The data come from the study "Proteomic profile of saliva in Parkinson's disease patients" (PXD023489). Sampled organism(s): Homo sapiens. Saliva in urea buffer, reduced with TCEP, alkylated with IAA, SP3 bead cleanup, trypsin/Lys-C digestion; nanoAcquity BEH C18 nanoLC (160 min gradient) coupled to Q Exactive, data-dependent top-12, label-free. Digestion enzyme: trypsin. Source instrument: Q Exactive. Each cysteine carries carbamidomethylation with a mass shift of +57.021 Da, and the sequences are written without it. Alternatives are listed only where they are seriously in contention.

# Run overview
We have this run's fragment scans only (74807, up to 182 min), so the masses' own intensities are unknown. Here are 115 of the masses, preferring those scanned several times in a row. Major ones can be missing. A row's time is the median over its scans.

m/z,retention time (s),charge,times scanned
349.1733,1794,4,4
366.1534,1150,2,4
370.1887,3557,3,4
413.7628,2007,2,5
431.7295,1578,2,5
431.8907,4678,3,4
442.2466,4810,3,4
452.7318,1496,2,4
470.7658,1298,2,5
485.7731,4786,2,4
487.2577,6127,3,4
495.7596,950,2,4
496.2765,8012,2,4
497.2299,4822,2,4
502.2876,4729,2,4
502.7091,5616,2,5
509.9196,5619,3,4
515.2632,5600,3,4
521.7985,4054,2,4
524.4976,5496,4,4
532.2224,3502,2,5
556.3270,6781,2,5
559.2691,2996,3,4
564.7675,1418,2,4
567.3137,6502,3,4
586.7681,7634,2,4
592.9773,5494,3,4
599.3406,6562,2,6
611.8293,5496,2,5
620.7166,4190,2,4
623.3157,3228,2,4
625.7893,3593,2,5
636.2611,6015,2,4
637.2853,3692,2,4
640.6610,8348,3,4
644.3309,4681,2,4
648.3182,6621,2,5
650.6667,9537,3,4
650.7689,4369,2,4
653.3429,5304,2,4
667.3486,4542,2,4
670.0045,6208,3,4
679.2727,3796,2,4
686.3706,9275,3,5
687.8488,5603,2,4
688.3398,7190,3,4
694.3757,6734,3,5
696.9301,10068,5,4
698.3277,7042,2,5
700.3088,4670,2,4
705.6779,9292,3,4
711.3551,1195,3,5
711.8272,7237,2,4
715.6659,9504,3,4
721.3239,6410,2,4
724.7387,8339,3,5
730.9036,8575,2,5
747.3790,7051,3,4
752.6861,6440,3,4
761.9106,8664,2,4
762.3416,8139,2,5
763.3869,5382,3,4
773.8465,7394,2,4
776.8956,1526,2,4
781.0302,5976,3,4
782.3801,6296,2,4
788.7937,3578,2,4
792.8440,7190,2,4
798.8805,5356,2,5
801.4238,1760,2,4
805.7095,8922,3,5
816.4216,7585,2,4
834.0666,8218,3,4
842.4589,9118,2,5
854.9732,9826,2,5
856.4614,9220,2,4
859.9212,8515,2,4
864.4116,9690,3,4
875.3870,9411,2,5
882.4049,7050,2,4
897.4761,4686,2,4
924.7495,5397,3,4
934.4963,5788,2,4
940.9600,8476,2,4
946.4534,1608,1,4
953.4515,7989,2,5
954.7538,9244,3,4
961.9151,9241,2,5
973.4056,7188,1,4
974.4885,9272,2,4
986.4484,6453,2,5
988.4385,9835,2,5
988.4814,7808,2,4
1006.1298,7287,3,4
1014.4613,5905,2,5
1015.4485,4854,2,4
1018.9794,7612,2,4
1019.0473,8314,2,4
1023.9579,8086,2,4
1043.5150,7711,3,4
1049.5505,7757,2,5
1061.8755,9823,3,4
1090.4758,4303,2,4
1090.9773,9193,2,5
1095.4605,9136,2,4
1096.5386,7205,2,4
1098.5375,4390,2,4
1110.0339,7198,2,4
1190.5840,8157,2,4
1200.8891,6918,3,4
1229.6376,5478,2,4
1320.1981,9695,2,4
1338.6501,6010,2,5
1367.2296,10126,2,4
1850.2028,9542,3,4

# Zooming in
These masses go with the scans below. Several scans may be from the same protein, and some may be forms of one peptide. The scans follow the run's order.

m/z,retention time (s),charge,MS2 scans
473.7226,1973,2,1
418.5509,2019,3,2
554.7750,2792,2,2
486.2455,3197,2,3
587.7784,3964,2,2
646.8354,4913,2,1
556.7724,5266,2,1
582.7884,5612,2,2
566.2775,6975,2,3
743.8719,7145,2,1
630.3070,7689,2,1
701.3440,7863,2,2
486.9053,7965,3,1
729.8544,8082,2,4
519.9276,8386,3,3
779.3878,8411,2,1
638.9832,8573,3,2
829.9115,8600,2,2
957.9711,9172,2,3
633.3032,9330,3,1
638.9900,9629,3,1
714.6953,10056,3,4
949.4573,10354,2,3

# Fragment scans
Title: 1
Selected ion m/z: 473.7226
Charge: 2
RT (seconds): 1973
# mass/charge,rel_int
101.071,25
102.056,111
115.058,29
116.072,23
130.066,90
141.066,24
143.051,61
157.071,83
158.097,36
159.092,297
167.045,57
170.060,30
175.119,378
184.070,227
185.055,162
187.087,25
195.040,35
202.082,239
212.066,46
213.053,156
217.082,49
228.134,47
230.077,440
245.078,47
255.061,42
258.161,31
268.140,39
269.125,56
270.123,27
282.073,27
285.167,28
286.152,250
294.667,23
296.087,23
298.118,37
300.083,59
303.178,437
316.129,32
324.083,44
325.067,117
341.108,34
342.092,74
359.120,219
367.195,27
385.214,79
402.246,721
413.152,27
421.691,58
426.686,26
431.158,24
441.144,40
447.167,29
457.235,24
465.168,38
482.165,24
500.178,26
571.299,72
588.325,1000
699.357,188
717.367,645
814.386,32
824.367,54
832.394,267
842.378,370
Peak identities: [(175.12, "y1+ +R"), (303.18, "y2+ +Q"), (402.25, "y3+ +V"), (588.33, "y4+ +W"), (294.67, "y4++"), (717.37, "y5+ +E"), (832.39, "y6+ +D"), (230.08, "b2+ +ND"), (359.12, "b3+ +E"), (285.17, "y2-H2O+"), (286.15, "y2-NH3+"), (571.30, "y4-NH3+"), (699.36, "y5-H2O+"), (814.39, "y6-H2O+"), (212.07, "b2-H2O+"), (213.05, "b2-NH3+"), (341.11, "b3-H2O+"), (342.09, "b3-NH3+"), (202.08, "a2+"), (217.08, "DE-CO internal"), (228.13, "VQ internal"), (245.08, "DE internal"), (298.12, "EW-H2O internal"), (316.13, "EW internal"), (431.16, "DEW internal"), (101.07, "imm(Q)"), (102.06, "imm(E)"), (159.09, "imm(W)")]
Proposed peptide: NDEWVQR [0.99]

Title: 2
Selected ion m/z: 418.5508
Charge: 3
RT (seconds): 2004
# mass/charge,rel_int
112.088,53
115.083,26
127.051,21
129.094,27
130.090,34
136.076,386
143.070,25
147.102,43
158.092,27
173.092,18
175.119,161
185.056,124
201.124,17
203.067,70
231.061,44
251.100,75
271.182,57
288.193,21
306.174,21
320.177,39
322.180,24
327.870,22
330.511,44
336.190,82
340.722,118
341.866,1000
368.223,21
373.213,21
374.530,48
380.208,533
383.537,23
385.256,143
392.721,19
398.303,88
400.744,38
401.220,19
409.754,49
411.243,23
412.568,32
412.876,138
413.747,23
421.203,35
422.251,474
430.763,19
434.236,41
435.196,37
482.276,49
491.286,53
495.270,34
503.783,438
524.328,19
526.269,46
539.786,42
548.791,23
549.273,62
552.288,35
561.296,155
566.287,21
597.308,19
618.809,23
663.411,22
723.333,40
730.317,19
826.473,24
Peak identities: [(175.12, "y1+ +R"), (385.26, "y3+ +PL"), (271.18, "y4++ +R"), (430.76, "y6++ +YR"), (341.87, "y7+++ +Y"), (380.21, "y8+++ +D"), (231.06, "b2+ +DD"), (435.20, "b6++"), (158.09, "y1-NH3+"), (524.33, "y4-NH3+"), (340.72, "y5-NH3++"), (422.25, "y6-NH3++"), (503.78, "y7-NH3++"), (561.30, "y8-NH3++"), (203.07, "a2+"), (412.88, "p-NH3+++"), (112.09, "imm(R-NH3)"), (136.08, "imm(Y)")]
Proposed peptide: DDYYRRPLR [0.98]

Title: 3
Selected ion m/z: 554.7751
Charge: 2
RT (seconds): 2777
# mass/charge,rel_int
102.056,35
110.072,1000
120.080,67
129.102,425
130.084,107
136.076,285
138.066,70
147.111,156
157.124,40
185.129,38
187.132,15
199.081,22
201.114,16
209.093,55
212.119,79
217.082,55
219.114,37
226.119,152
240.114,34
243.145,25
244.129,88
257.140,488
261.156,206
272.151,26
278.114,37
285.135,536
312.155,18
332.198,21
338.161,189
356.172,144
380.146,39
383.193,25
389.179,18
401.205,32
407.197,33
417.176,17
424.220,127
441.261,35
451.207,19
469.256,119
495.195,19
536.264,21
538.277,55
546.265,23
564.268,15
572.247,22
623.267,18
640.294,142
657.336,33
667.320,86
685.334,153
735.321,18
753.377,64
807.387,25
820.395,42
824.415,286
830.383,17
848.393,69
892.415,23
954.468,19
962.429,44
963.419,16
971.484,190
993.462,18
Peak identities: [(147.11, "y1+ +K"), (261.16, "y2+ +N"), (424.22, "y3+ +Y"), (640.29, "y5+ +SE"), (753.38, "y6+ +I"), (824.42, "y7+ +A"), (971.48, "y8+ +F"), (285.14, "b2+ +HF"), (356.17, "b3+ +A"), (469.26, "b4+ +I"), (685.33, "b6+ +SE"), (848.39, "b7+ +Y"), (962.43, "b8+ +N"), (129.10, "y1-H2O+"), (130.08, "y1-NH3+"), (243.15, "y2-H2O+"), (244.13, "y2-NH3+"), (407.20, "y3-NH3+"), (623.27, "y5-NH3+"), (807.39, "y7-NH3+"), (338.16, "b3-H2O+"), (538.28, "b5-H2O+"), (667.32, "b6-H2O+"), (830.38, "b7-H2O+"), (257.14, "a2+"), (441.26, "a4+"), (657.34, "a6+"), (820.40, "a7+"), (546.27, "p-NH3++"), (185.13, "AI internal"), (217.08, "SE internal"), (219.11, "FA internal"), (278.11, "YN internal"), (332.20, "FAI internal"), (380.15, "SEY internal"), (401.21, "AISE internal"), (102.06, "imm(E)"), (110.07, "imm(H)"), (120.08, "imm(F)"), (136.08, "imm(Y)")]
Proposed peptide: HFAISEYNK [0.99]

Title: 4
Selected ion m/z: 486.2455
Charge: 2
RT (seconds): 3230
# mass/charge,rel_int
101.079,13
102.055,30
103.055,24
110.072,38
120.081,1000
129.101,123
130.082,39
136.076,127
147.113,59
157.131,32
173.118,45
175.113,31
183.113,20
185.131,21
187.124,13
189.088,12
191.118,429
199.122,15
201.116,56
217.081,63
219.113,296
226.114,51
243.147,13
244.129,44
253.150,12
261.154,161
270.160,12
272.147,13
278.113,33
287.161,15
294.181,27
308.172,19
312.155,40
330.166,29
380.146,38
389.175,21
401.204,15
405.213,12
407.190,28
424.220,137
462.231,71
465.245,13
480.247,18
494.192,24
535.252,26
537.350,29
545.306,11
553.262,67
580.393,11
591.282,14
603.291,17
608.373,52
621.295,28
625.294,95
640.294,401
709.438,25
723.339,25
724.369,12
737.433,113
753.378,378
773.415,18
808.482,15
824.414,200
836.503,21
Against scan 3, the neutral mass is about 137.06 Da lighter. The peaks in common include scan 3's y1+, y2+, y3+, y5+, y6+ and y7+. Moved by the same mass: scan 3's b3+ to 219.11 (b2+ here).
Peak identities: [(147.11, "y1+ +K"), (261.15, "y2+ +N"), (424.22, "y3+ +Y"), (553.26, "y4+ +E"), (640.29, "y5+ +S"), (753.38, "y6+ +I"), (824.41, "y7+ +A"), (219.11, "b2+ +FA"), (129.10, "y1-H2O+"), (243.15, "y2-H2O+"), (244.13, "y2-NH3+"), (407.19, "y3-NH3+"), (535.25, "y4-H2O+"), (191.12, "a2+"), (189.09, "SE-CO internal"), (217.08, "SE internal"), (278.11, "YN internal"), (312.16, "ISE-H2O internal"), (330.17, "ISE internal"), (380.15, "SEY internal"), (401.20, "AISE internal"), (494.19, "SEYN internal"), (102.06, "imm(E)"), (120.08, "imm(F)"), (136.08, "imm(Y)")]
Proposed peptide: FAISEYNK [0.99]

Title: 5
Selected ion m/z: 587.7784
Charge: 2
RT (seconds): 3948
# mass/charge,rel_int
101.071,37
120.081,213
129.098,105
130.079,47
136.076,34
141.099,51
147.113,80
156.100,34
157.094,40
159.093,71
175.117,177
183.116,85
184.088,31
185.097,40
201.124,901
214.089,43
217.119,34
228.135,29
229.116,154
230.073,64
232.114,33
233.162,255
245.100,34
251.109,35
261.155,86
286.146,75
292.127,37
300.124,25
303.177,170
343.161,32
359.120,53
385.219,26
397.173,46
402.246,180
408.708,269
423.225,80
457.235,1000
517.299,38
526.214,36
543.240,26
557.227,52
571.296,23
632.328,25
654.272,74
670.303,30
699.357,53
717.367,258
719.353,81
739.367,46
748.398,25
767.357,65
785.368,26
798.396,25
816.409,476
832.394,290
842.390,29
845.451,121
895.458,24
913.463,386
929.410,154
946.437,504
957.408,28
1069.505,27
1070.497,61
Against scan 1, this peptide measures about 228.11 Da heavier. Shared peaks include that scan's y1+, y2+, y3+, y5+ and y6+.
Peak identities: [(175.12, "y1+ +R"), (303.18, "y2+ +Q"), (402.25, "y3+ +V"), (717.37, "y5+ +EW"), (832.39, "y6+ +D"), (946.44, "y7+ +N"), (229.12, "b2+ +DL"), (343.16, "b3+ +N"), (385.22, "y3-NH3+"), (571.30, "y4-NH3+"), (699.36, "y5-H2O+"), (929.41, "y7-NH3+"), (201.12, "a2+"), (359.12, "NDE internal"), (101.07, "imm(Q)"), (159.09, "imm(W)")]
Proposed peptide: DLNDEWVQR [0.99]

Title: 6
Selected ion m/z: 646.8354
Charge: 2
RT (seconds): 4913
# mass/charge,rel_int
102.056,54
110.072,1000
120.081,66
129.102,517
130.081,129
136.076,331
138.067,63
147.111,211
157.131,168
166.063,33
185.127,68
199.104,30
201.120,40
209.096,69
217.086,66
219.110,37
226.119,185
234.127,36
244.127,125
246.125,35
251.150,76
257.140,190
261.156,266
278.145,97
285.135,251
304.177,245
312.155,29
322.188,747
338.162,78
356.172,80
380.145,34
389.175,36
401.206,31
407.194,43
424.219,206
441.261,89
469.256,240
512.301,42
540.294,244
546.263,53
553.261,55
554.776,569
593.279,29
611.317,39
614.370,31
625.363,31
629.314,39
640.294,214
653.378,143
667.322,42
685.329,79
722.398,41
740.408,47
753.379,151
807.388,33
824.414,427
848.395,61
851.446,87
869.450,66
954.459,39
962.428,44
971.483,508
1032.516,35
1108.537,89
Against scan 3, this peptide measures about 184.12 Da heavier. Recurring here: that scan's y1+, y2+, y3+, y5+, y6+, y7+ and y8+. Shifted by that mass: scan 3's b2+ to 469.26 (b4+ here), b3+ to 540.29 (b5+ here), b4+ to 653.38 (b6+ here), b6+ to 869.45 (b8+ here), b7+ to 1032.52 (b9+ here).
Peak identities: [(147.11, "y1+ +K"), (261.16, "y2+ +N"), (424.22, "y3+ +Y"), (553.26, "y4+ +E"), (640.29, "y5+ +S"), (753.38, "y6+ +I"), (824.41, "y7+ +A"), (971.48, "y8+ +F"), (1108.54, "y9+ +H"), (554.78, "y9++"), (611.32, "y10++ +L"), (185.13, "b2+ +AL"), (322.19, "b3+ +H"), (469.26, "b4+ +F"), (540.29, "b5+ +A"), (653.38, "b6+ +I"), (740.41, "b7+ +S"), (869.45, "b8+ +E"), (1032.52, "b9+ +Y"), (129.10, "y1-H2O+"), (244.13, "y2-NH3+"), (407.19, "y3-NH3+"), (807.39, "y7-NH3+"), (954.46, "y8-NH3+"), (546.26, "y9-NH3++"), (304.18, "b3-H2O+"), (722.40, "b7-H2O+"), (851.45, "b8-H2O+"), (157.13, "a2+"), (441.26, "a4+"), (512.30, "a5+"), (251.15, "LH internal"), (257.14, "HF-CO internal"), (285.14, "HF internal"), (356.17, "HFA internal"), (380.15, "SEY internal"), (401.21, "AISE internal"), (102.06, "imm(E)"), (110.07, "imm(H)"), (120.08, "imm(F)"), (136.08, "imm(Y)")]
Proposed peptide: ALHFAISEYNK [0.99]

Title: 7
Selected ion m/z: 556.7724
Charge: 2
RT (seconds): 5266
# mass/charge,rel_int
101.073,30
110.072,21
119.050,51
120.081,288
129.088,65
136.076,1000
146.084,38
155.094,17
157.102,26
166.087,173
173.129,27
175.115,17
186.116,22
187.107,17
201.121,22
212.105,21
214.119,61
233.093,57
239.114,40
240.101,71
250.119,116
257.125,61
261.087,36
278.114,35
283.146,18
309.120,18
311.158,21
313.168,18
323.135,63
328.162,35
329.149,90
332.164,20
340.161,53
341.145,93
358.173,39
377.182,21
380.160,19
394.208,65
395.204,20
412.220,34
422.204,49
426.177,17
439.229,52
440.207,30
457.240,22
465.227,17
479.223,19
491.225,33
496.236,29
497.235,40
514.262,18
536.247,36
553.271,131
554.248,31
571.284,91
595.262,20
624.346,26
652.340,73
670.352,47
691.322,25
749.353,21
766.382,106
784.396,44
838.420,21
Peak identities: [(166.09, "y1+ +F"), (329.15, "y2+ +Y"), (257.13, "b2+ +QQ"), (358.17, "b3+ +T"), (457.24, "b4+ +V"), (514.26, "b5+ +G"), (571.28, "b6+ +G"), (670.35, "b7+ +V"), (784.40, "b8+ +N"), (239.11, "b2-H2O+"), (240.10, "b2-NH3+"), (340.16, "b3-H2O+"), (341.15, "b3-NH3+"), (439.23, "b4-H2O+"), (497.24, "b5-NH3+"), (553.27, "b6-H2O+"), (652.34, "b7-H2O+"), (766.38, "b8-H2O+"), (214.12, "VN internal"), (250.12, "NY-CO internal"), (278.11, "NY internal"), (328.16, "GGVN internal"), (377.18, "VNY internal"), (120.08, "imm(F)"), (136.08, "imm(Y)")]
Proposed peptide: QQTVGGVNYF [0.99]

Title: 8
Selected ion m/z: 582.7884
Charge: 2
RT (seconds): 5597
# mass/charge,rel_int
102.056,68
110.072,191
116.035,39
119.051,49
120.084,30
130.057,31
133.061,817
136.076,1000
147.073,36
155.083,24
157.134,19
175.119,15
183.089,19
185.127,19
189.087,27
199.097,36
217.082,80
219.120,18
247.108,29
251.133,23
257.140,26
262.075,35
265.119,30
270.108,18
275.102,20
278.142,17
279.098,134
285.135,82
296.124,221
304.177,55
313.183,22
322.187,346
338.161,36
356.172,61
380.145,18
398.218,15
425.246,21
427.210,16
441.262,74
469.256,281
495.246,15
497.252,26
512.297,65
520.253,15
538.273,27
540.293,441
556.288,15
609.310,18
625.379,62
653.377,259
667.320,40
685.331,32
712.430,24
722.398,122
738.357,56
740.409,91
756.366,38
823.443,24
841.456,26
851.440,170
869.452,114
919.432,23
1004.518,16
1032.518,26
Against scan 6, this peptide measures about 128.09 Da lighter. The peaks in common include scan 6's b2+, b3+, b4+, b5+, b6+, b7+, b8+ and b9+. Moved by the same mass: scan 6's y2+ to 133.06 (y1+ here), y3+ to 296.12 (y2+ here).
Peak identities: [(133.06, "y1+ +N"), (296.12, "y2+ +Y"), (185.13, "b2+ +AL"), (322.19, "b3+ +H"), (469.26, "b4+ +F"), (540.29, "b5+ +A"), (653.38, "b6+ +I"), (740.41, "b7+ +S"), (869.45, "b8+ +E"), (1032.52, "b9+ +Y"), (116.04, "y1-NH3+"), (279.10, "y2-NH3+"), (304.18, "b3-H2O+"), (722.40, "b7-H2O+"), (851.44, "b8-H2O+"), (157.13, "a2+"), (441.26, "a4+"), (512.30, "a5+"), (625.38, "a6+"), (841.46, "a8+"), (1004.52, "a9+"), (189.09, "SE-CO internal"), (217.08, "SE internal"), (257.14, "HF-CO internal"), (285.14, "HF internal"), (356.17, "HFA internal"), (380.15, "SEY internal"), (398.22, "LHF internal"), (102.06, "imm(E)"), (110.07, "imm(H)"), (136.08, "imm(Y)")]
Proposed peptide: ALHFAISEYN [0.99]

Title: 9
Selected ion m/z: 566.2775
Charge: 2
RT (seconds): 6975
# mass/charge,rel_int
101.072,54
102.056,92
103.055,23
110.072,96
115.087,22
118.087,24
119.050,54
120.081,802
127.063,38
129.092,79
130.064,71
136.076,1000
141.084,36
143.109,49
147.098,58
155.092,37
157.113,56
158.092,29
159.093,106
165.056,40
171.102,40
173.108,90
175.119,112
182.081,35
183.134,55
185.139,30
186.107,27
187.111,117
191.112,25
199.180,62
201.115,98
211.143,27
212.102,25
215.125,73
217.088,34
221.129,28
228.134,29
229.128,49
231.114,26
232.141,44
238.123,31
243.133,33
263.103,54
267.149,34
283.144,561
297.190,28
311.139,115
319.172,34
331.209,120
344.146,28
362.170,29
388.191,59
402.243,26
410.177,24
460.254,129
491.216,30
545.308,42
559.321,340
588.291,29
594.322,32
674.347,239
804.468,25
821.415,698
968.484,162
Peak identities: [(175.12, "y1+ +R"), (232.14, "y2+ +G"), (331.21, "y3+ +V"), (460.25, "y4+ +E"), (559.32, "y5+ +V"), (674.35, "y6+ +D"), (821.42, "y7+ +F"), (968.48, "y8+ +F"), (311.14, "b2+ +YF"), (158.09, "y1-NH3+"), (283.14, "a2+"), (263.10, "FD internal"), (344.15, "DVE internal"), (362.17, "FDV internal"), (491.22, "FDVE internal"), (102.06, "imm(E)"), (120.08, "imm(F)"), (136.08, "imm(Y)")]
Proposed peptide: YFFDVEVGR [0.99]

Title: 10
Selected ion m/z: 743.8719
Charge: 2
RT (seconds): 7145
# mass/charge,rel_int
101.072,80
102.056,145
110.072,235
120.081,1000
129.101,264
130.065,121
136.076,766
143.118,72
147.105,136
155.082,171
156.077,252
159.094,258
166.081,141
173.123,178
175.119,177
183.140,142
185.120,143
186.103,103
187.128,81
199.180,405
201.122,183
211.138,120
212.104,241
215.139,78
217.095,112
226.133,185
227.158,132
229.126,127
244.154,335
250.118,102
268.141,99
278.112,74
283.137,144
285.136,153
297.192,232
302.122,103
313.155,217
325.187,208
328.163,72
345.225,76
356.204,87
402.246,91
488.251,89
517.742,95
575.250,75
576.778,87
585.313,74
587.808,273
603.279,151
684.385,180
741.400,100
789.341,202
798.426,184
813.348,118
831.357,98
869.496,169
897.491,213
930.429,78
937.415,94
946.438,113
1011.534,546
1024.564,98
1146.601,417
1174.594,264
Peak identities: [(313.16, "y2+ +FF"), (356.20, "b3+ +ARQ"), (585.31, "b5+ +QT"), (684.39, "b6+ +V"), (741.40, "b7+ +G"), (798.43, "b8+ +G"), (897.49, "b9+ +V"), (1011.53, "b10+ +N"), (1174.59, "b11+ +Y"), (587.81, "b11++"), (869.50, "a9+"), (1146.60, "a11+"), (328.16, "GGVN internal"), (101.07, "imm(Q)"), (120.08, "imm(F)"), (136.08, "imm(Y)")]
Proposed peptide: ARQQTVGGVNYFF [0.99]

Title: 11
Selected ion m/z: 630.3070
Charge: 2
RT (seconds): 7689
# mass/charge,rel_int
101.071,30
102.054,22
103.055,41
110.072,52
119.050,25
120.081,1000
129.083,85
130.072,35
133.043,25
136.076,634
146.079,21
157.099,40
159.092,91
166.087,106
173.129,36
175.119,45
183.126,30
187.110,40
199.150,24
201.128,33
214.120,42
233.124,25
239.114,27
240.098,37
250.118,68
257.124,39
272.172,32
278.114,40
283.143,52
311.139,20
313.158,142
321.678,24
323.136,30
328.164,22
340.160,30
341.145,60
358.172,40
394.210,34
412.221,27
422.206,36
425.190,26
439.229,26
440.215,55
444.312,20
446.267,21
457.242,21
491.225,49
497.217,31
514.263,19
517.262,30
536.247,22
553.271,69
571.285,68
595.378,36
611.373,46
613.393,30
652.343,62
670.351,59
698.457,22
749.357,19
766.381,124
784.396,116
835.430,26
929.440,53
Compared with scan 7, this peptide measures about 147.07 Da heavier. Shared peaks include scan 7's b2+, b3+, b4+, b5+, b6+, b7+, b8+ and y1+.
Peak identities: [(166.09, "y1+ +F"), (313.16, "y2+ +F"), (257.12, "b2+ +QQ"), (358.17, "b3+ +T"), (457.24, "b4+ +V"), (514.26, "b5+ +G"), (571.29, "b6+ +G"), (670.35, "b7+ +V"), (784.40, "b8+ +N"), (239.11, "b2-H2O+"), (240.10, "b2-NH3+"), (340.16, "b3-H2O+"), (341.15, "b3-NH3+"), (439.23, "b4-H2O+"), (440.22, "b4-NH3+"), (553.27, "b6-H2O+"), (652.34, "b7-H2O+"), (766.38, "b8-H2O+"), (929.44, "b9-H2O+"), (101.07, "a1+"), (157.10, "VG internal"), (214.12, "VN internal"), (250.12, "NY-CO internal"), (278.11, "NY internal"), (283.14, "YF-CO internal"), (311.14, "YF internal"), (328.16, "GGVN internal"), (120.08, "imm(F)"), (136.08, "imm(Y)")]
Proposed peptide: QQTVGGVNYFF [0.99]

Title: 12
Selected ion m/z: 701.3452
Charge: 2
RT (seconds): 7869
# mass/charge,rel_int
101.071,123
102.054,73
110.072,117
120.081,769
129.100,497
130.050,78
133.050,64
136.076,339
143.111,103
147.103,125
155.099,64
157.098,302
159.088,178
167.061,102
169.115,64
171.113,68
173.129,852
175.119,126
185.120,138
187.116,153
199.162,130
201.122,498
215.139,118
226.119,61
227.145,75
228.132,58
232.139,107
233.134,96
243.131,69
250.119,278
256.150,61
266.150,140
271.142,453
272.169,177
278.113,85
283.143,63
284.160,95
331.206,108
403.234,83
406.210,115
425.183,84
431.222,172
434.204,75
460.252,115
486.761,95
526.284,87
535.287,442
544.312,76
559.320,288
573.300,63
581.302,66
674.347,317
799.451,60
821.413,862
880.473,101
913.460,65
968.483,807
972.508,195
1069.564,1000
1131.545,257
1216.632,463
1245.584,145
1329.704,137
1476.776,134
Against scan 9, the neutral mass is about 270.14 Da heavier. Shared peaks include scan 9's y1+, y2+, y3+, y4+, y5+, y6+, y7+ and y8+.
Peak identities: [(175.12, "y1+ +R"), (232.14, "y2+ +G"), (331.21, "y3+ +V"), (460.25, "y4+ +E"), (559.32, "y5+ +V"), (674.35, "y6+ +D"), (821.41, "y7+ +F"), (968.48, "y8+ +F"), (1131.55, "y9+ +Y"), (1245.58, "y10+ +N"), (157.10, "b2+ +GV"), (271.14, "b3+ +N"), (434.20, "b4+ +Y"), (129.10, "a2+"), (406.21, "a4+"), (250.12, "NY-CO internal"), (278.11, "NY internal"), (425.18, "NYF internal"), (102.05, "imm(E)"), (120.08, "imm(F)"), (136.08, "imm(Y)")]
Proposed peptide: GVNYFFDVEVGR [0.99]

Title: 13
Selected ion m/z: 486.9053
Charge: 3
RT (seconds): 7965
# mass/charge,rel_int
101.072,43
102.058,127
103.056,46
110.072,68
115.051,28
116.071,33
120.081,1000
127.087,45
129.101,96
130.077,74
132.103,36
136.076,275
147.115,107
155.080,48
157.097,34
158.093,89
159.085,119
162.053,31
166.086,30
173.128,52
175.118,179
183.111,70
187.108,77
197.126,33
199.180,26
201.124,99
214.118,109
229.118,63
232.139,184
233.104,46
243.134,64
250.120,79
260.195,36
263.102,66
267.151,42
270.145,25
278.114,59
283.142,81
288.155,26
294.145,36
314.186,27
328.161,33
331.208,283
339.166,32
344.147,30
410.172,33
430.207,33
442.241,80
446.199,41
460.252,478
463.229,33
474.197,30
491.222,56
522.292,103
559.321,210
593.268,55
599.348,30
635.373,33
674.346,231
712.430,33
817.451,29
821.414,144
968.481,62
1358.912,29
Relative to scan 12, this peptide measures about 57.02 Da heavier. The peaks in common include that scan's y1+, y2+, y3+, y4+, y5+, y6+, y7+ and y8+. Shifted by that mass: that scan's b2+ to 214.12 (b3+ here), b3+ to 328.16 (b4+ here), b4+ to 491.22 (b5+ here).
Peak identities: [(175.12, "y1+ +R"), (232.14, "y2+ +G"), (331.21, "y3+ +V"), (460.25, "y4+ +E"), (559.32, "y5+ +V"), (674.35, "y6+ +D"), (821.41, "y7+ +F"), (968.48, "y8+ +F"), (115.05, "b2+ +GG"), (214.12, "b3+ +V"), (328.16, "b4+ +N"), (491.22, "b5+ +Y"), (158.09, "y1-NH3+"), (442.24, "y4-H2O+"), (474.20, "b5-NH3+"), (463.23, "a5+"), (129.10, "GV-CO internal"), (157.10, "GV internal"), (201.12, "VE-CO internal"), (229.12, "VE internal"), (250.12, "NY-CO internal"), (263.10, "FD internal"), (278.11, "NY internal"), (344.15, "DVE internal"), (410.17, "FFD internal"), (120.08, "imm(F)"), (136.08, "imm(Y)")]
Proposed peptide: GGVNYFFDVEVGR [0.99]

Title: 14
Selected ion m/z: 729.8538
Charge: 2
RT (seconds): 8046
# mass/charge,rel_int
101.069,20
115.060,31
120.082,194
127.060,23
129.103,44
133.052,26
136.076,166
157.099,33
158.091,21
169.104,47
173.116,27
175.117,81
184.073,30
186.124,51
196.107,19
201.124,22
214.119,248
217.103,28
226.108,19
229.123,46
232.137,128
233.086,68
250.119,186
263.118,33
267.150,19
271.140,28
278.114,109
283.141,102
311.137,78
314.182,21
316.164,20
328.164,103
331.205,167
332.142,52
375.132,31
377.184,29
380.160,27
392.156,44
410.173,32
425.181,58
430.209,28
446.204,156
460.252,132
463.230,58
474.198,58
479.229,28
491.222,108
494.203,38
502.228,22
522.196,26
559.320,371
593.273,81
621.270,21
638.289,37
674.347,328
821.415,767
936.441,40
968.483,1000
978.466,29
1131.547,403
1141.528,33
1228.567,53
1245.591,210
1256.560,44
Same neutral mass as scan 13, at another charge. The peaks in common include scan 13's y1+, y2+, y3+, y4+, y5+, y6+, y7+ and y8+.
Peak identities: [(175.12, "y1+ +R"), (232.14, "y2+ +G"), (331.21, "y3+ +V"), (460.25, "y4+ +E"), (559.32, "y5+ +V"), (674.35, "y6+ +D"), (821.42, "y7+ +F"), (968.48, "y8+ +F"), (1131.55, "y9+ +Y"), (1245.59, "y10+ +N"), (214.12, "b3+ +GGV"), (328.16, "b4+ +N"), (491.22, "b5+ +Y"), (638.29, "b6+ +F"), (158.09, "y1-NH3+"), (314.18, "y3-NH3+"), (1228.57, "y10-NH3+"), (196.11, "b3-H2O+"), (311.14, "b4-NH3+"), (474.20, "b5-NH3+"), (621.27, "b6-NH3+"), (186.12, "a3+"), (463.23, "a5+"), (250.12, "NY-CO internal"), (271.14, "GVN internal"), (278.11, "NY internal"), (377.18, "VNY internal"), (410.17, "FFD internal"), (425.18, "NYF internal"), (120.08, "imm(F)"), (136.08, "imm(Y)")]
Proposed peptide: GGVNYFFDVEVGR [0.99]

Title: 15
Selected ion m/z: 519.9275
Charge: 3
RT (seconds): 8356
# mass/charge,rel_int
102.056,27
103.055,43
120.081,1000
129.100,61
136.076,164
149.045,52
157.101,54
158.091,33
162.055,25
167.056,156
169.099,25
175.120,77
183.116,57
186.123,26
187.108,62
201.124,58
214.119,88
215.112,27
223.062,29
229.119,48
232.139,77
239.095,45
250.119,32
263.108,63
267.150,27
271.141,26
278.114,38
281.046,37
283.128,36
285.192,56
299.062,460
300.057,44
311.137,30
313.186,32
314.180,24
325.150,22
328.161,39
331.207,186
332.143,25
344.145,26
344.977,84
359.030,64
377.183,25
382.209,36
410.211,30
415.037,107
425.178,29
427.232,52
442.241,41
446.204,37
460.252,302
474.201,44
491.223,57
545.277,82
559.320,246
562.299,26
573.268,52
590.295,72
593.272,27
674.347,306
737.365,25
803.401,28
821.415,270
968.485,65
Against scan 13, the neutral mass is about 99.07 Da heavier. Recurring here: scan 13's y1+, y2+, y3+, y4+, y5+, y6+, y7+ and y8+. Shifted by that mass: that scan's b2+ to 214.12 (b3+ here), b3+ to 313.19 (b4+ here), b4+ to 427.23 (b5+ here), b5+ to 590.30 (b6+ here).
Peak identities: [(175.12, "y1+ +R"), (232.14, "y2+ +G"), (331.21, "y3+ +V"), (460.25, "y4+ +E"), (559.32, "y5+ +V"), (674.35, "y6+ +D"), (821.42, "y7+ +F"), (968.49, "y8+ +F"), (214.12, "b3+ +VGG"), (313.19, "b4+ +V"), (427.23, "b5+ +N"), (590.30, "b6+ +Y"), (737.37, "b7+ +F"), (158.09, "y1-NH3+"), (215.11, "y2-NH3+"), (314.18, "y3-NH3+"), (442.24, "y4-H2O+"), (803.40, "y7-H2O+"), (410.21, "b5-NH3+"), (573.27, "b6-NH3+"), (129.10, "a2+"), (186.12, "a3+"), (285.19, "a4+"), (562.30, "a6+"), (201.12, "VE-CO internal"), (229.12, "VE internal"), (250.12, "NY-CO internal"), (271.14, "GVN internal"), (278.11, "NY internal"), (311.14, "YF internal"), (328.16, "GGVN internal"), (344.15, "DVE internal"), (377.18, "VNY internal"), (102.06, "imm(E)"), (120.08, "imm(F)"), (136.08, "imm(Y)")]
Proposed peptide: VGGVNYFFDVEVGR [0.99]

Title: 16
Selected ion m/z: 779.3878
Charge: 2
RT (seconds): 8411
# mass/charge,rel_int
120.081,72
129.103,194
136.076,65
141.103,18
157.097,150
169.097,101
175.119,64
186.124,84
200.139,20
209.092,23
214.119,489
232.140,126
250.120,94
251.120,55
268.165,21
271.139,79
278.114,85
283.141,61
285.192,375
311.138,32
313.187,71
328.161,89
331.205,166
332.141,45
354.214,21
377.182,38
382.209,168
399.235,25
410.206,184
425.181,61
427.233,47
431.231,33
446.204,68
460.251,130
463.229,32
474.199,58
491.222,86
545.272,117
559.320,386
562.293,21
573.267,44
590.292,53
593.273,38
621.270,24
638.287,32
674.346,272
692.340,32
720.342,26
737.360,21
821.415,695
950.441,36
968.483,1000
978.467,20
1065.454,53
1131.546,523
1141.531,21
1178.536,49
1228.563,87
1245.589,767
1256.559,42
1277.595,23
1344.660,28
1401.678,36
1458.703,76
Same neutral mass as scan 15, in a different charge state. The peaks in common include scan 15's y1+, y2+, y3+, y4+, y5+, y6+, y7+ and y8+.
Peak identities: [(175.12, "y1+ +R"), (232.14, "y2+ +G"), (331.21, "y3+ +V"), (460.25, "y4+ +E"), (559.32, "y5+ +V"), (674.35, "y6+ +D"), (821.42, "y7+ +F"), (968.48, "y8+ +F"), (1131.55, "y9+ +Y"), (1245.59, "y10+ +N"), (1344.66, "y11+ +V"), (1401.68, "y12+ +G"), (1458.70, "y13+ +G"), (157.10, "b2+ +VG"), (214.12, "b3+ +G"), (313.19, "b4+ +V"), (427.23, "b5+ +N"), (590.29, "b6+ +Y"), (737.36, "b7+ +F"), (1228.56, "y10-NH3+"), (692.34, "y12-H2O++"), (410.21, "b5-NH3+"), (573.27, "b6-NH3+"), (720.34, "b7-NH3+"), (129.10, "a2+"), (186.12, "a3+"), (285.19, "a4+"), (399.24, "a5+"), (250.12, "NY-CO internal"), (271.14, "GVN internal"), (278.11, "NY internal"), (283.14, "YF-CO internal"), (311.14, "YF internal"), (328.16, "GGVN internal"), (377.18, "VNY internal"), (425.18, "NYF internal"), (120.08, "imm(F)"), (136.08, "imm(Y)")]
Proposed peptide: VGGVNYFFDVEVGR [0.99]

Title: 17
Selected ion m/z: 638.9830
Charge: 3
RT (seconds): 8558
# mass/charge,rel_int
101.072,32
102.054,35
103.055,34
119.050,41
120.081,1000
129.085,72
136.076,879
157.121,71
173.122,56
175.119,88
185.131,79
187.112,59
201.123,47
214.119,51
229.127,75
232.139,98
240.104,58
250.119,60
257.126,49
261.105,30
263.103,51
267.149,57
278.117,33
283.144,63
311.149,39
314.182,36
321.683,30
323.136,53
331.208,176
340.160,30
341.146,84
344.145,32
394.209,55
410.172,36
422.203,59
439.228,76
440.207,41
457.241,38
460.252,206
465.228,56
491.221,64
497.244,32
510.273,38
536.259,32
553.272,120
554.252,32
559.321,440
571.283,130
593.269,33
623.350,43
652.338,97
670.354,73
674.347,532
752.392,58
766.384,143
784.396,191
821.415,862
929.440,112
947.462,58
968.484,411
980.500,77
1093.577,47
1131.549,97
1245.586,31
Relative to scan 16, this peptide measures about 357.17 Da heavier. The peaks in common include that scan's y3+, y4+, y5+, y6+, y7+, y8+, y9+ and y10+. Moved by the same mass: scan 16's b3+ to 571.28 (b6+ here), b4+ to 670.35 (b7+ here), b5+ to 784.40 (b8+ here), b6+ to 947.46 (b9+ here).
Peak identities: [(175.12, "y1+ +R"), (232.14, "y2+ +G"), (331.21, "y3+ +V"), (460.25, "y4+ +E"), (559.32, "y5+ +V"), (674.35, "y6+ +D"), (821.42, "y7+ +F"), (968.48, "y8+ +F"), (1131.55, "y9+ +Y"), (1245.59, "y10+ +N"), (257.13, "b2+ +QQ"), (457.24, "b4+ +TV"), (571.28, "b6+ +GG"), (670.35, "b7+ +V"), (784.40, "b8+ +N"), (947.46, "b9+ +Y"), (314.18, "y3-NH3+"), (340.16, "b3-H2O+"), (341.15, "b3-NH3+"), (439.23, "b4-H2O+"), (553.27, "b6-H2O+"), (554.25, "b6-NH3+"), (652.34, "b7-H2O+"), (766.38, "b8-H2O+"), (101.07, "a1+"), (229.13, "a2+"), (201.12, "TV internal"), (214.12, "VN internal"), (263.10, "FD internal"), (344.15, "DVE internal"), (410.17, "FFD internal"), (102.05, "imm(E)"), (120.08, "imm(F)"), (136.08, "imm(Y)")]
Proposed peptide: QQTVGGVNYFFDVEVGR [0.99]

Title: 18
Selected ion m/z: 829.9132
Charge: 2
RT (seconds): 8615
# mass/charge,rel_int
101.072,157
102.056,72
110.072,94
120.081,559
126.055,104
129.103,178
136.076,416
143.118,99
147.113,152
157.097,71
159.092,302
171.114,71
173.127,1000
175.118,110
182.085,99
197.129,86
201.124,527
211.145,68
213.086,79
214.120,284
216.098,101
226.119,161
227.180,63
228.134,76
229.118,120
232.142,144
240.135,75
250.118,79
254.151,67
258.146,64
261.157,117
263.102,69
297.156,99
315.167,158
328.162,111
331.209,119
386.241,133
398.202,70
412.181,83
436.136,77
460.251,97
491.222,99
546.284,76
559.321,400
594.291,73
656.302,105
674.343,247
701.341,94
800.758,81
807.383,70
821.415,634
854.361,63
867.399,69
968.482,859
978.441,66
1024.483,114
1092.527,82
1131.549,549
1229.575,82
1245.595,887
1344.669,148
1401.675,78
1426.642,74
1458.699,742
Compared with scan 16, this peptide measures about 101.05 Da heavier. The peaks in common include scan 16's y6+, y7+, y8+, y9+, y10+, y11+, y12+ and y13+. Moved by the same mass: that scan's b2+ to 258.15 (b3+ here), b3+ to 315.17 (b4+ here).
Peak identities: [(175.12, "y1+ +R"), (232.14, "y2+ +G"), (331.21, "y3+ +V"), (460.25, "y4+ +E"), (559.32, "y5+ +V"), (674.34, "y6+ +D"), (821.42, "y7+ +F"), (968.48, "y8+ +F"), (1131.55, "y9+ +Y"), (1245.60, "y10+ +N"), (1344.67, "y11+ +V"), (1401.68, "y12+ +G"), (701.34, "y12++"), (1458.70, "y13+ +G"), (201.12, "b2+ +TV"), (258.15, "b3+ +G"), (315.17, "b4+ +G"), (240.14, "b3-H2O+"), (297.16, "b4-H2O+"), (173.13, "a2+"), (129.10, "VG-CO internal"), (157.10, "VG internal"), (214.12, "VN internal"), (229.12, "VE internal"), (263.10, "FD internal"), (328.16, "GGVN internal"), (102.06, "imm(E)"), (120.08, "imm(F)"), (136.08, "imm(Y)")]
Proposed peptide: TVGGVNYFFDVEVGR [0.99]

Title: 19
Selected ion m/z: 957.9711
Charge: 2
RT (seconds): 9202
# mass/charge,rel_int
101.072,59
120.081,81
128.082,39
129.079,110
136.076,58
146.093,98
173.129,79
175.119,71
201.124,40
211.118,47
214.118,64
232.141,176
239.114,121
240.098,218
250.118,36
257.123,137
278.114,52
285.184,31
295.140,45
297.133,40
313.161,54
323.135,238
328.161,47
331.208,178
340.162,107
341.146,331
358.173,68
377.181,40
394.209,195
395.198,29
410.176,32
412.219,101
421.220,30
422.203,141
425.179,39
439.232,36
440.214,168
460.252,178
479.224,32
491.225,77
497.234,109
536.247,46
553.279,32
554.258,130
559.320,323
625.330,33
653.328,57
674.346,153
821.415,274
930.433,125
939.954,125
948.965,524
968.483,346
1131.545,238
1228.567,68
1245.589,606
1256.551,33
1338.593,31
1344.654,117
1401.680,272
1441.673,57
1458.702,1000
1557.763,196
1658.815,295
Same neutral mass as scan 17, in a different charge state, but 11 min later. Recurring here: that scan's y3+, y4+, y5+, y6+, y7+, y8+, y9+ and y10+.
Peak identities: [(175.12, "y1+ +R"), (232.14, "y2+ +G"), (331.21, "y3+ +V"), (460.25, "y4+ +E"), (559.32, "y5+ +V"), (674.35, "y6+ +D"), (821.42, "y7+ +F"), (968.48, "y8+ +F"), (1131.55, "y9+ +Y"), (1245.59, "y10+ +N"), (1344.65, "y11+ +V"), (1401.68, "y12+ +G"), (1458.70, "y13+ +G"), (1557.76, "y14+ +V"), (1658.82, "y15+ +T"), (257.12, "b2+ +QQ"), (358.17, "b3+ +T"), (1228.57, "y10-NH3+"), (1441.67, "y13-NH3+"), (239.11, "b2-H2O+"), (240.10, "b2-NH3+"), (340.16, "b3-H2O+"), (341.15, "b3-NH3+"), (439.23, "b4-H2O+"), (440.21, "b4-NH3+"), (497.23, "b5-NH3+"), (554.26, "b6-NH3+"), (653.33, "b7-NH3+"), (930.43, "b9-NH3+"), (101.07, "a1+"), (948.97, "p-H2O++"), (173.13, "TV-CO internal"), (201.12, "TV internal"), (214.12, "VN internal"), (250.12, "NY-CO internal"), (278.11, "NY internal"), (328.16, "GGVN internal"), (377.18, "VNY internal"), (425.18, "NYF internal"), (120.08, "imm(F)"), (136.08, "imm(Y)")]
Proposed peptide: QQTVGGVNYFFDVEVGR [0.99]

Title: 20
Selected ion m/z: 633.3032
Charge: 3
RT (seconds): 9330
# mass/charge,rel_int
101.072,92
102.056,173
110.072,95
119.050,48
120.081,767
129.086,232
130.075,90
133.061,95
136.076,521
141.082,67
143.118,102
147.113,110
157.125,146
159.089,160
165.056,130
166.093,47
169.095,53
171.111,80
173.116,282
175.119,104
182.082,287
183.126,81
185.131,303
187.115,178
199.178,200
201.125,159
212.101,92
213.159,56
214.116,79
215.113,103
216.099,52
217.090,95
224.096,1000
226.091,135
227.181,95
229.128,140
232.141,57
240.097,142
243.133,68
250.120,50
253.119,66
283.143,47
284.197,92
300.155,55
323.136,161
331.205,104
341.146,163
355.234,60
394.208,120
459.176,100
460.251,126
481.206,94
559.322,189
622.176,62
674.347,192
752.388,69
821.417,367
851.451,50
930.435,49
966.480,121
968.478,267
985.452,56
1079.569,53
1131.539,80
Compared with scan 17, the neutral mass is about 17.04 Da lighter. Recurring here: that scan's y2+, y3+, y4+, y5+, y6+, y7+, y8+ and y9+. Shifted by that mass: that scan's b9+ to 930.44.
Peak identities: [(175.12, "y1+ +R"), (232.14, "y2+ +G"), (331.21, "y3+ +V"), (460.25, "y4+ +E"), (559.32, "y5+ +V"), (674.35, "y6+ +D"), (821.42, "y7+ +F"), (968.48, "y8+ +F"), (1131.54, "y9+ +Y"), (240.10, "b2+ +[-17.0265]-QQ"), (341.15, "b3+ +T"), (930.44, "b9+"), (215.11, "y2-NH3+"), (323.14, "b3-H2O+"), (212.10, "a2+"), (101.07, "imm(Q)"), (102.06, "imm(E)"), (120.08, "imm(F)"), (136.08, "imm(Y)")]
Proposed peptide: [-17.0265]-QQTVGGVNYFFDVEVGR [0.90]

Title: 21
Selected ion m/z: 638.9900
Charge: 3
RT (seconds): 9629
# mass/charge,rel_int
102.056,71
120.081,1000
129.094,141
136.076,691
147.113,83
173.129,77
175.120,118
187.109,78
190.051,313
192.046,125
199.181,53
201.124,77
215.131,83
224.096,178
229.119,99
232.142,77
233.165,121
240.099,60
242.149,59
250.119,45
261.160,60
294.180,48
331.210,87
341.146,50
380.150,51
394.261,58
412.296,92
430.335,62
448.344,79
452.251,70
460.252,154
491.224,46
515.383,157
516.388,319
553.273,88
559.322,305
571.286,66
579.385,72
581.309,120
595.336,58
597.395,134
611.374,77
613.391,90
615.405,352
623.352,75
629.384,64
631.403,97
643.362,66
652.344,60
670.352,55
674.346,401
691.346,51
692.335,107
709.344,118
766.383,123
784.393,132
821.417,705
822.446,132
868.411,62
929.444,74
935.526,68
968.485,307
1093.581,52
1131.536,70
Same neutral mass as scan 19, at another charge, but 7 min later. The peaks in common include that scan's y2+, y3+, y4+, y5+, y6+, y7+, y8+ and y9+.
Peak identities: [(175.12, "y1+ +R"), (232.14, "y2+ +G"), (331.21, "y3+ +V"), (460.25, "y4+ +E"), (559.32, "y5+ +V"), (674.35, "y6+ +D"), (821.42, "y7+ +F"), (968.49, "y8+ +F"), (1131.54, "y9+ +Y"), (571.29, "b6+"), (670.35, "b7+ +V"), (784.39, "b8+ +N"), (692.34, "y12-H2O++"), (240.10, "b2-NH3+"), (341.15, "b3-NH3+"), (553.27, "b6-H2O+"), (652.34, "b7-H2O+"), (766.38, "b8-H2O+"), (929.44, "b9-H2O+"), (173.13, "TV-CO internal"), (201.12, "TV internal"), (229.12, "VE internal"), (102.06, "imm(E)"), (120.08, "imm(F)"), (136.08, "imm(Y)")]
Proposed peptide: QQTVGGVNYFFDVEVGR [0.90]

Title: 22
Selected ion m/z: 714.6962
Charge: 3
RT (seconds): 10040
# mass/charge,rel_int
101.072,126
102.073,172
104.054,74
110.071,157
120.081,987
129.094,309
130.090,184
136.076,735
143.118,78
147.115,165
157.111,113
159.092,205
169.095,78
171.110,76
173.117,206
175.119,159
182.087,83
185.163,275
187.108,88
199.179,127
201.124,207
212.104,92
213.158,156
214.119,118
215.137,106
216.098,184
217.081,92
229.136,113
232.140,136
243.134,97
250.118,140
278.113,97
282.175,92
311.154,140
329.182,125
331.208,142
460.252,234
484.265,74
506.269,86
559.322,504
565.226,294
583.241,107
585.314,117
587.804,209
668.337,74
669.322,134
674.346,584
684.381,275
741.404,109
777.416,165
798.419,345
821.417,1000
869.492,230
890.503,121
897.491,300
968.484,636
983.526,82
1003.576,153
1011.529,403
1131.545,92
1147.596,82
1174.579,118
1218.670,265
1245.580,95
Against scan 21, the neutral mass is about 227.12 Da heavier. Recurring here: scan 21's y2+, y3+, y4+, y5+, y6+, y7+, y8+ and y9+. Moved by the same mass: that scan's b6+ to 798.42 (b8+ here), b8+ to 1011.53 (b10+ here).
Peak identities: [(175.12, "y1+ +R"), (232.14, "y2+ +G"), (331.21, "y3+ +V"), (460.25, "y4+ +E"), (559.32, "y5+ +V"), (674.35, "y6+ +D"), (821.42, "y7+ +F"), (968.48, "y8+ +F"), (1131.55, "y9+ +Y"), (1245.58, "y10+ +N"), (484.27, "b4+"), (585.31, "b5+ +T"), (684.38, "b6+ +V"), (741.40, "b7+ +G"), (798.42, "b8+ +G"), (897.49, "b9+ +V"), (1011.53, "b10+ +N"), (506.27, "b10++"), (1174.58, "b11+ +Y"), (587.80, "b11++"), (869.49, "a9+"), (201.12, "TV internal"), (214.12, "VN internal"), (250.12, "NY-CO internal"), (278.11, "NY internal"), (329.18, "QTV internal"), (101.07, "imm(Q)"), (120.08, "imm(F)"), (136.08, "imm(Y)")]
Proposed peptide: ARQQTVGGVNYFFDVEVGR [0.99]

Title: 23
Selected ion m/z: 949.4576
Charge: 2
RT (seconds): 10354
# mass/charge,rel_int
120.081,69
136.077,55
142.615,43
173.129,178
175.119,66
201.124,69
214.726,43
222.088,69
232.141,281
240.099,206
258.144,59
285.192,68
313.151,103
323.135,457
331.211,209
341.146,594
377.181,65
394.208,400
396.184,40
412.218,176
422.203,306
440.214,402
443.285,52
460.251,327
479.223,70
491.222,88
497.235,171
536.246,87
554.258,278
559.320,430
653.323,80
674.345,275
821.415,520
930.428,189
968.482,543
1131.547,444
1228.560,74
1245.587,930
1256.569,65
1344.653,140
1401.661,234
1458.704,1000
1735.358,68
Same neutral mass as scan 20, in a different charge state, but 17 min later. The peaks in common include that scan's y2+, y3+, y4+, y5+, y6+, y7+, y8+ and y9+.
Peak identities: [(175.12, "y1+ +R"), (232.14, "y2+ +G"), (331.21, "y3+ +V"), (460.25, "y4+ +E"), (559.32, "y5+ +V"), (674.35, "y6+ +D"), (821.42, "y7+ +F"), (968.48, "y8+ +F"), (1131.55, "y9+ +Y"), (1245.59, "y10+ +N"), (1344.65, "y11+ +V"), (1401.66, "y12+ +G"), (1458.70, "y13+ +G"), (240.10, "b2+ +[-17.0265]-QQ"), (341.15, "b3+ +T"), (440.21, "b4+ +V"), (497.24, "b5+ +G"), (554.26, "b6+ +G"), (653.32, "b7+ +V"), (930.43, "b9+ +NY"), (1228.56, "y10-NH3+"), (222.09, "b2-H2O+"), (323.14, "b3-H2O+"), (422.20, "b4-H2O+"), (479.22, "b5-H2O+"), (536.25, "b6-H2O+"), (313.15, "a3+"), (412.22, "a4+"), (173.13, "TV-CO internal"), (201.12, "TV internal"), (258.14, "TVG internal"), (377.18, "VNY internal"), (120.08, "imm(F)"), (136.08, "imm(Y)")]
Proposed peptide: [-17.0265]-QQTVGGVNYFFDVEVGR [0.99]

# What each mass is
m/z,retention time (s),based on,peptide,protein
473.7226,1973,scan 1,NDEWVQR,CST1 (or a close relative)
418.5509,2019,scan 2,DDYYRRPLR,CST1
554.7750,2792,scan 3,HFAISEYNK,CST1 (or a close relative)
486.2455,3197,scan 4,FAISEYNK,CST1 (or a close relative)
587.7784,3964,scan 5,DLNDEWVQR,CST1 (or a close relative)
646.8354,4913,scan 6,ALHFAISEYNK,CST1 (or a close relative)
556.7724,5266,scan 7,QQTVGGVNYF,CST1
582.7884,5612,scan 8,ALHFAISEYN,CST1 (or a close relative)
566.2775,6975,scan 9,YFFDVEVGR,CST1 (or a close relative)
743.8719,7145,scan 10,ARQQTVGGVNYFF,CST1
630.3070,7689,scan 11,QQTVGGVNYFF,CST1
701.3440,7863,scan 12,GVNYFFDVEVGR,CST1 (or a close relative)
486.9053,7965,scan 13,GGVNYFFDVEVGR,CST1 (or a close relative)
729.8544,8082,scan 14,GGVNYFFDVEVGR,CST1 (or a close relative)
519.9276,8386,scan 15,VGGVNYFFDVEVGR,CST1
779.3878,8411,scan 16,VGGVNYFFDVEVGR,CST1
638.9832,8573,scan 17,QQTVGGVNYFFDVEVGR,CST1
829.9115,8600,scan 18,TVGGVNYFFDVEVGR,CST1
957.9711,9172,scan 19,QQTVGGVNYFFDVEVGR,CST1
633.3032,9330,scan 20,[-17.0265]-QQTVGGVNYFFDVEVGR,CST1
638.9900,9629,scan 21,QQTVGGVNYFFDVEVGR,CST1
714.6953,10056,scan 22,ARQQTVGGVNYFFDVEVGR,CST1
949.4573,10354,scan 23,[-17.0265]-QQTVGGVNYFFDVEVGR,CST1

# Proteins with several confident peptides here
- Scans 1, 2, 3, 4, 5, 6, 7, 8, 9, 10, 11, 12, 13, 14, 15, 16, 17, 18, 19, 20, 21, 22 and 23: 17 peptides of Cystatin-SN (CST1, P01037). These scans cover residues 38-57, 61-69 and 73-91 of its 141 residues. 9 of the peptides could also come from a close relative.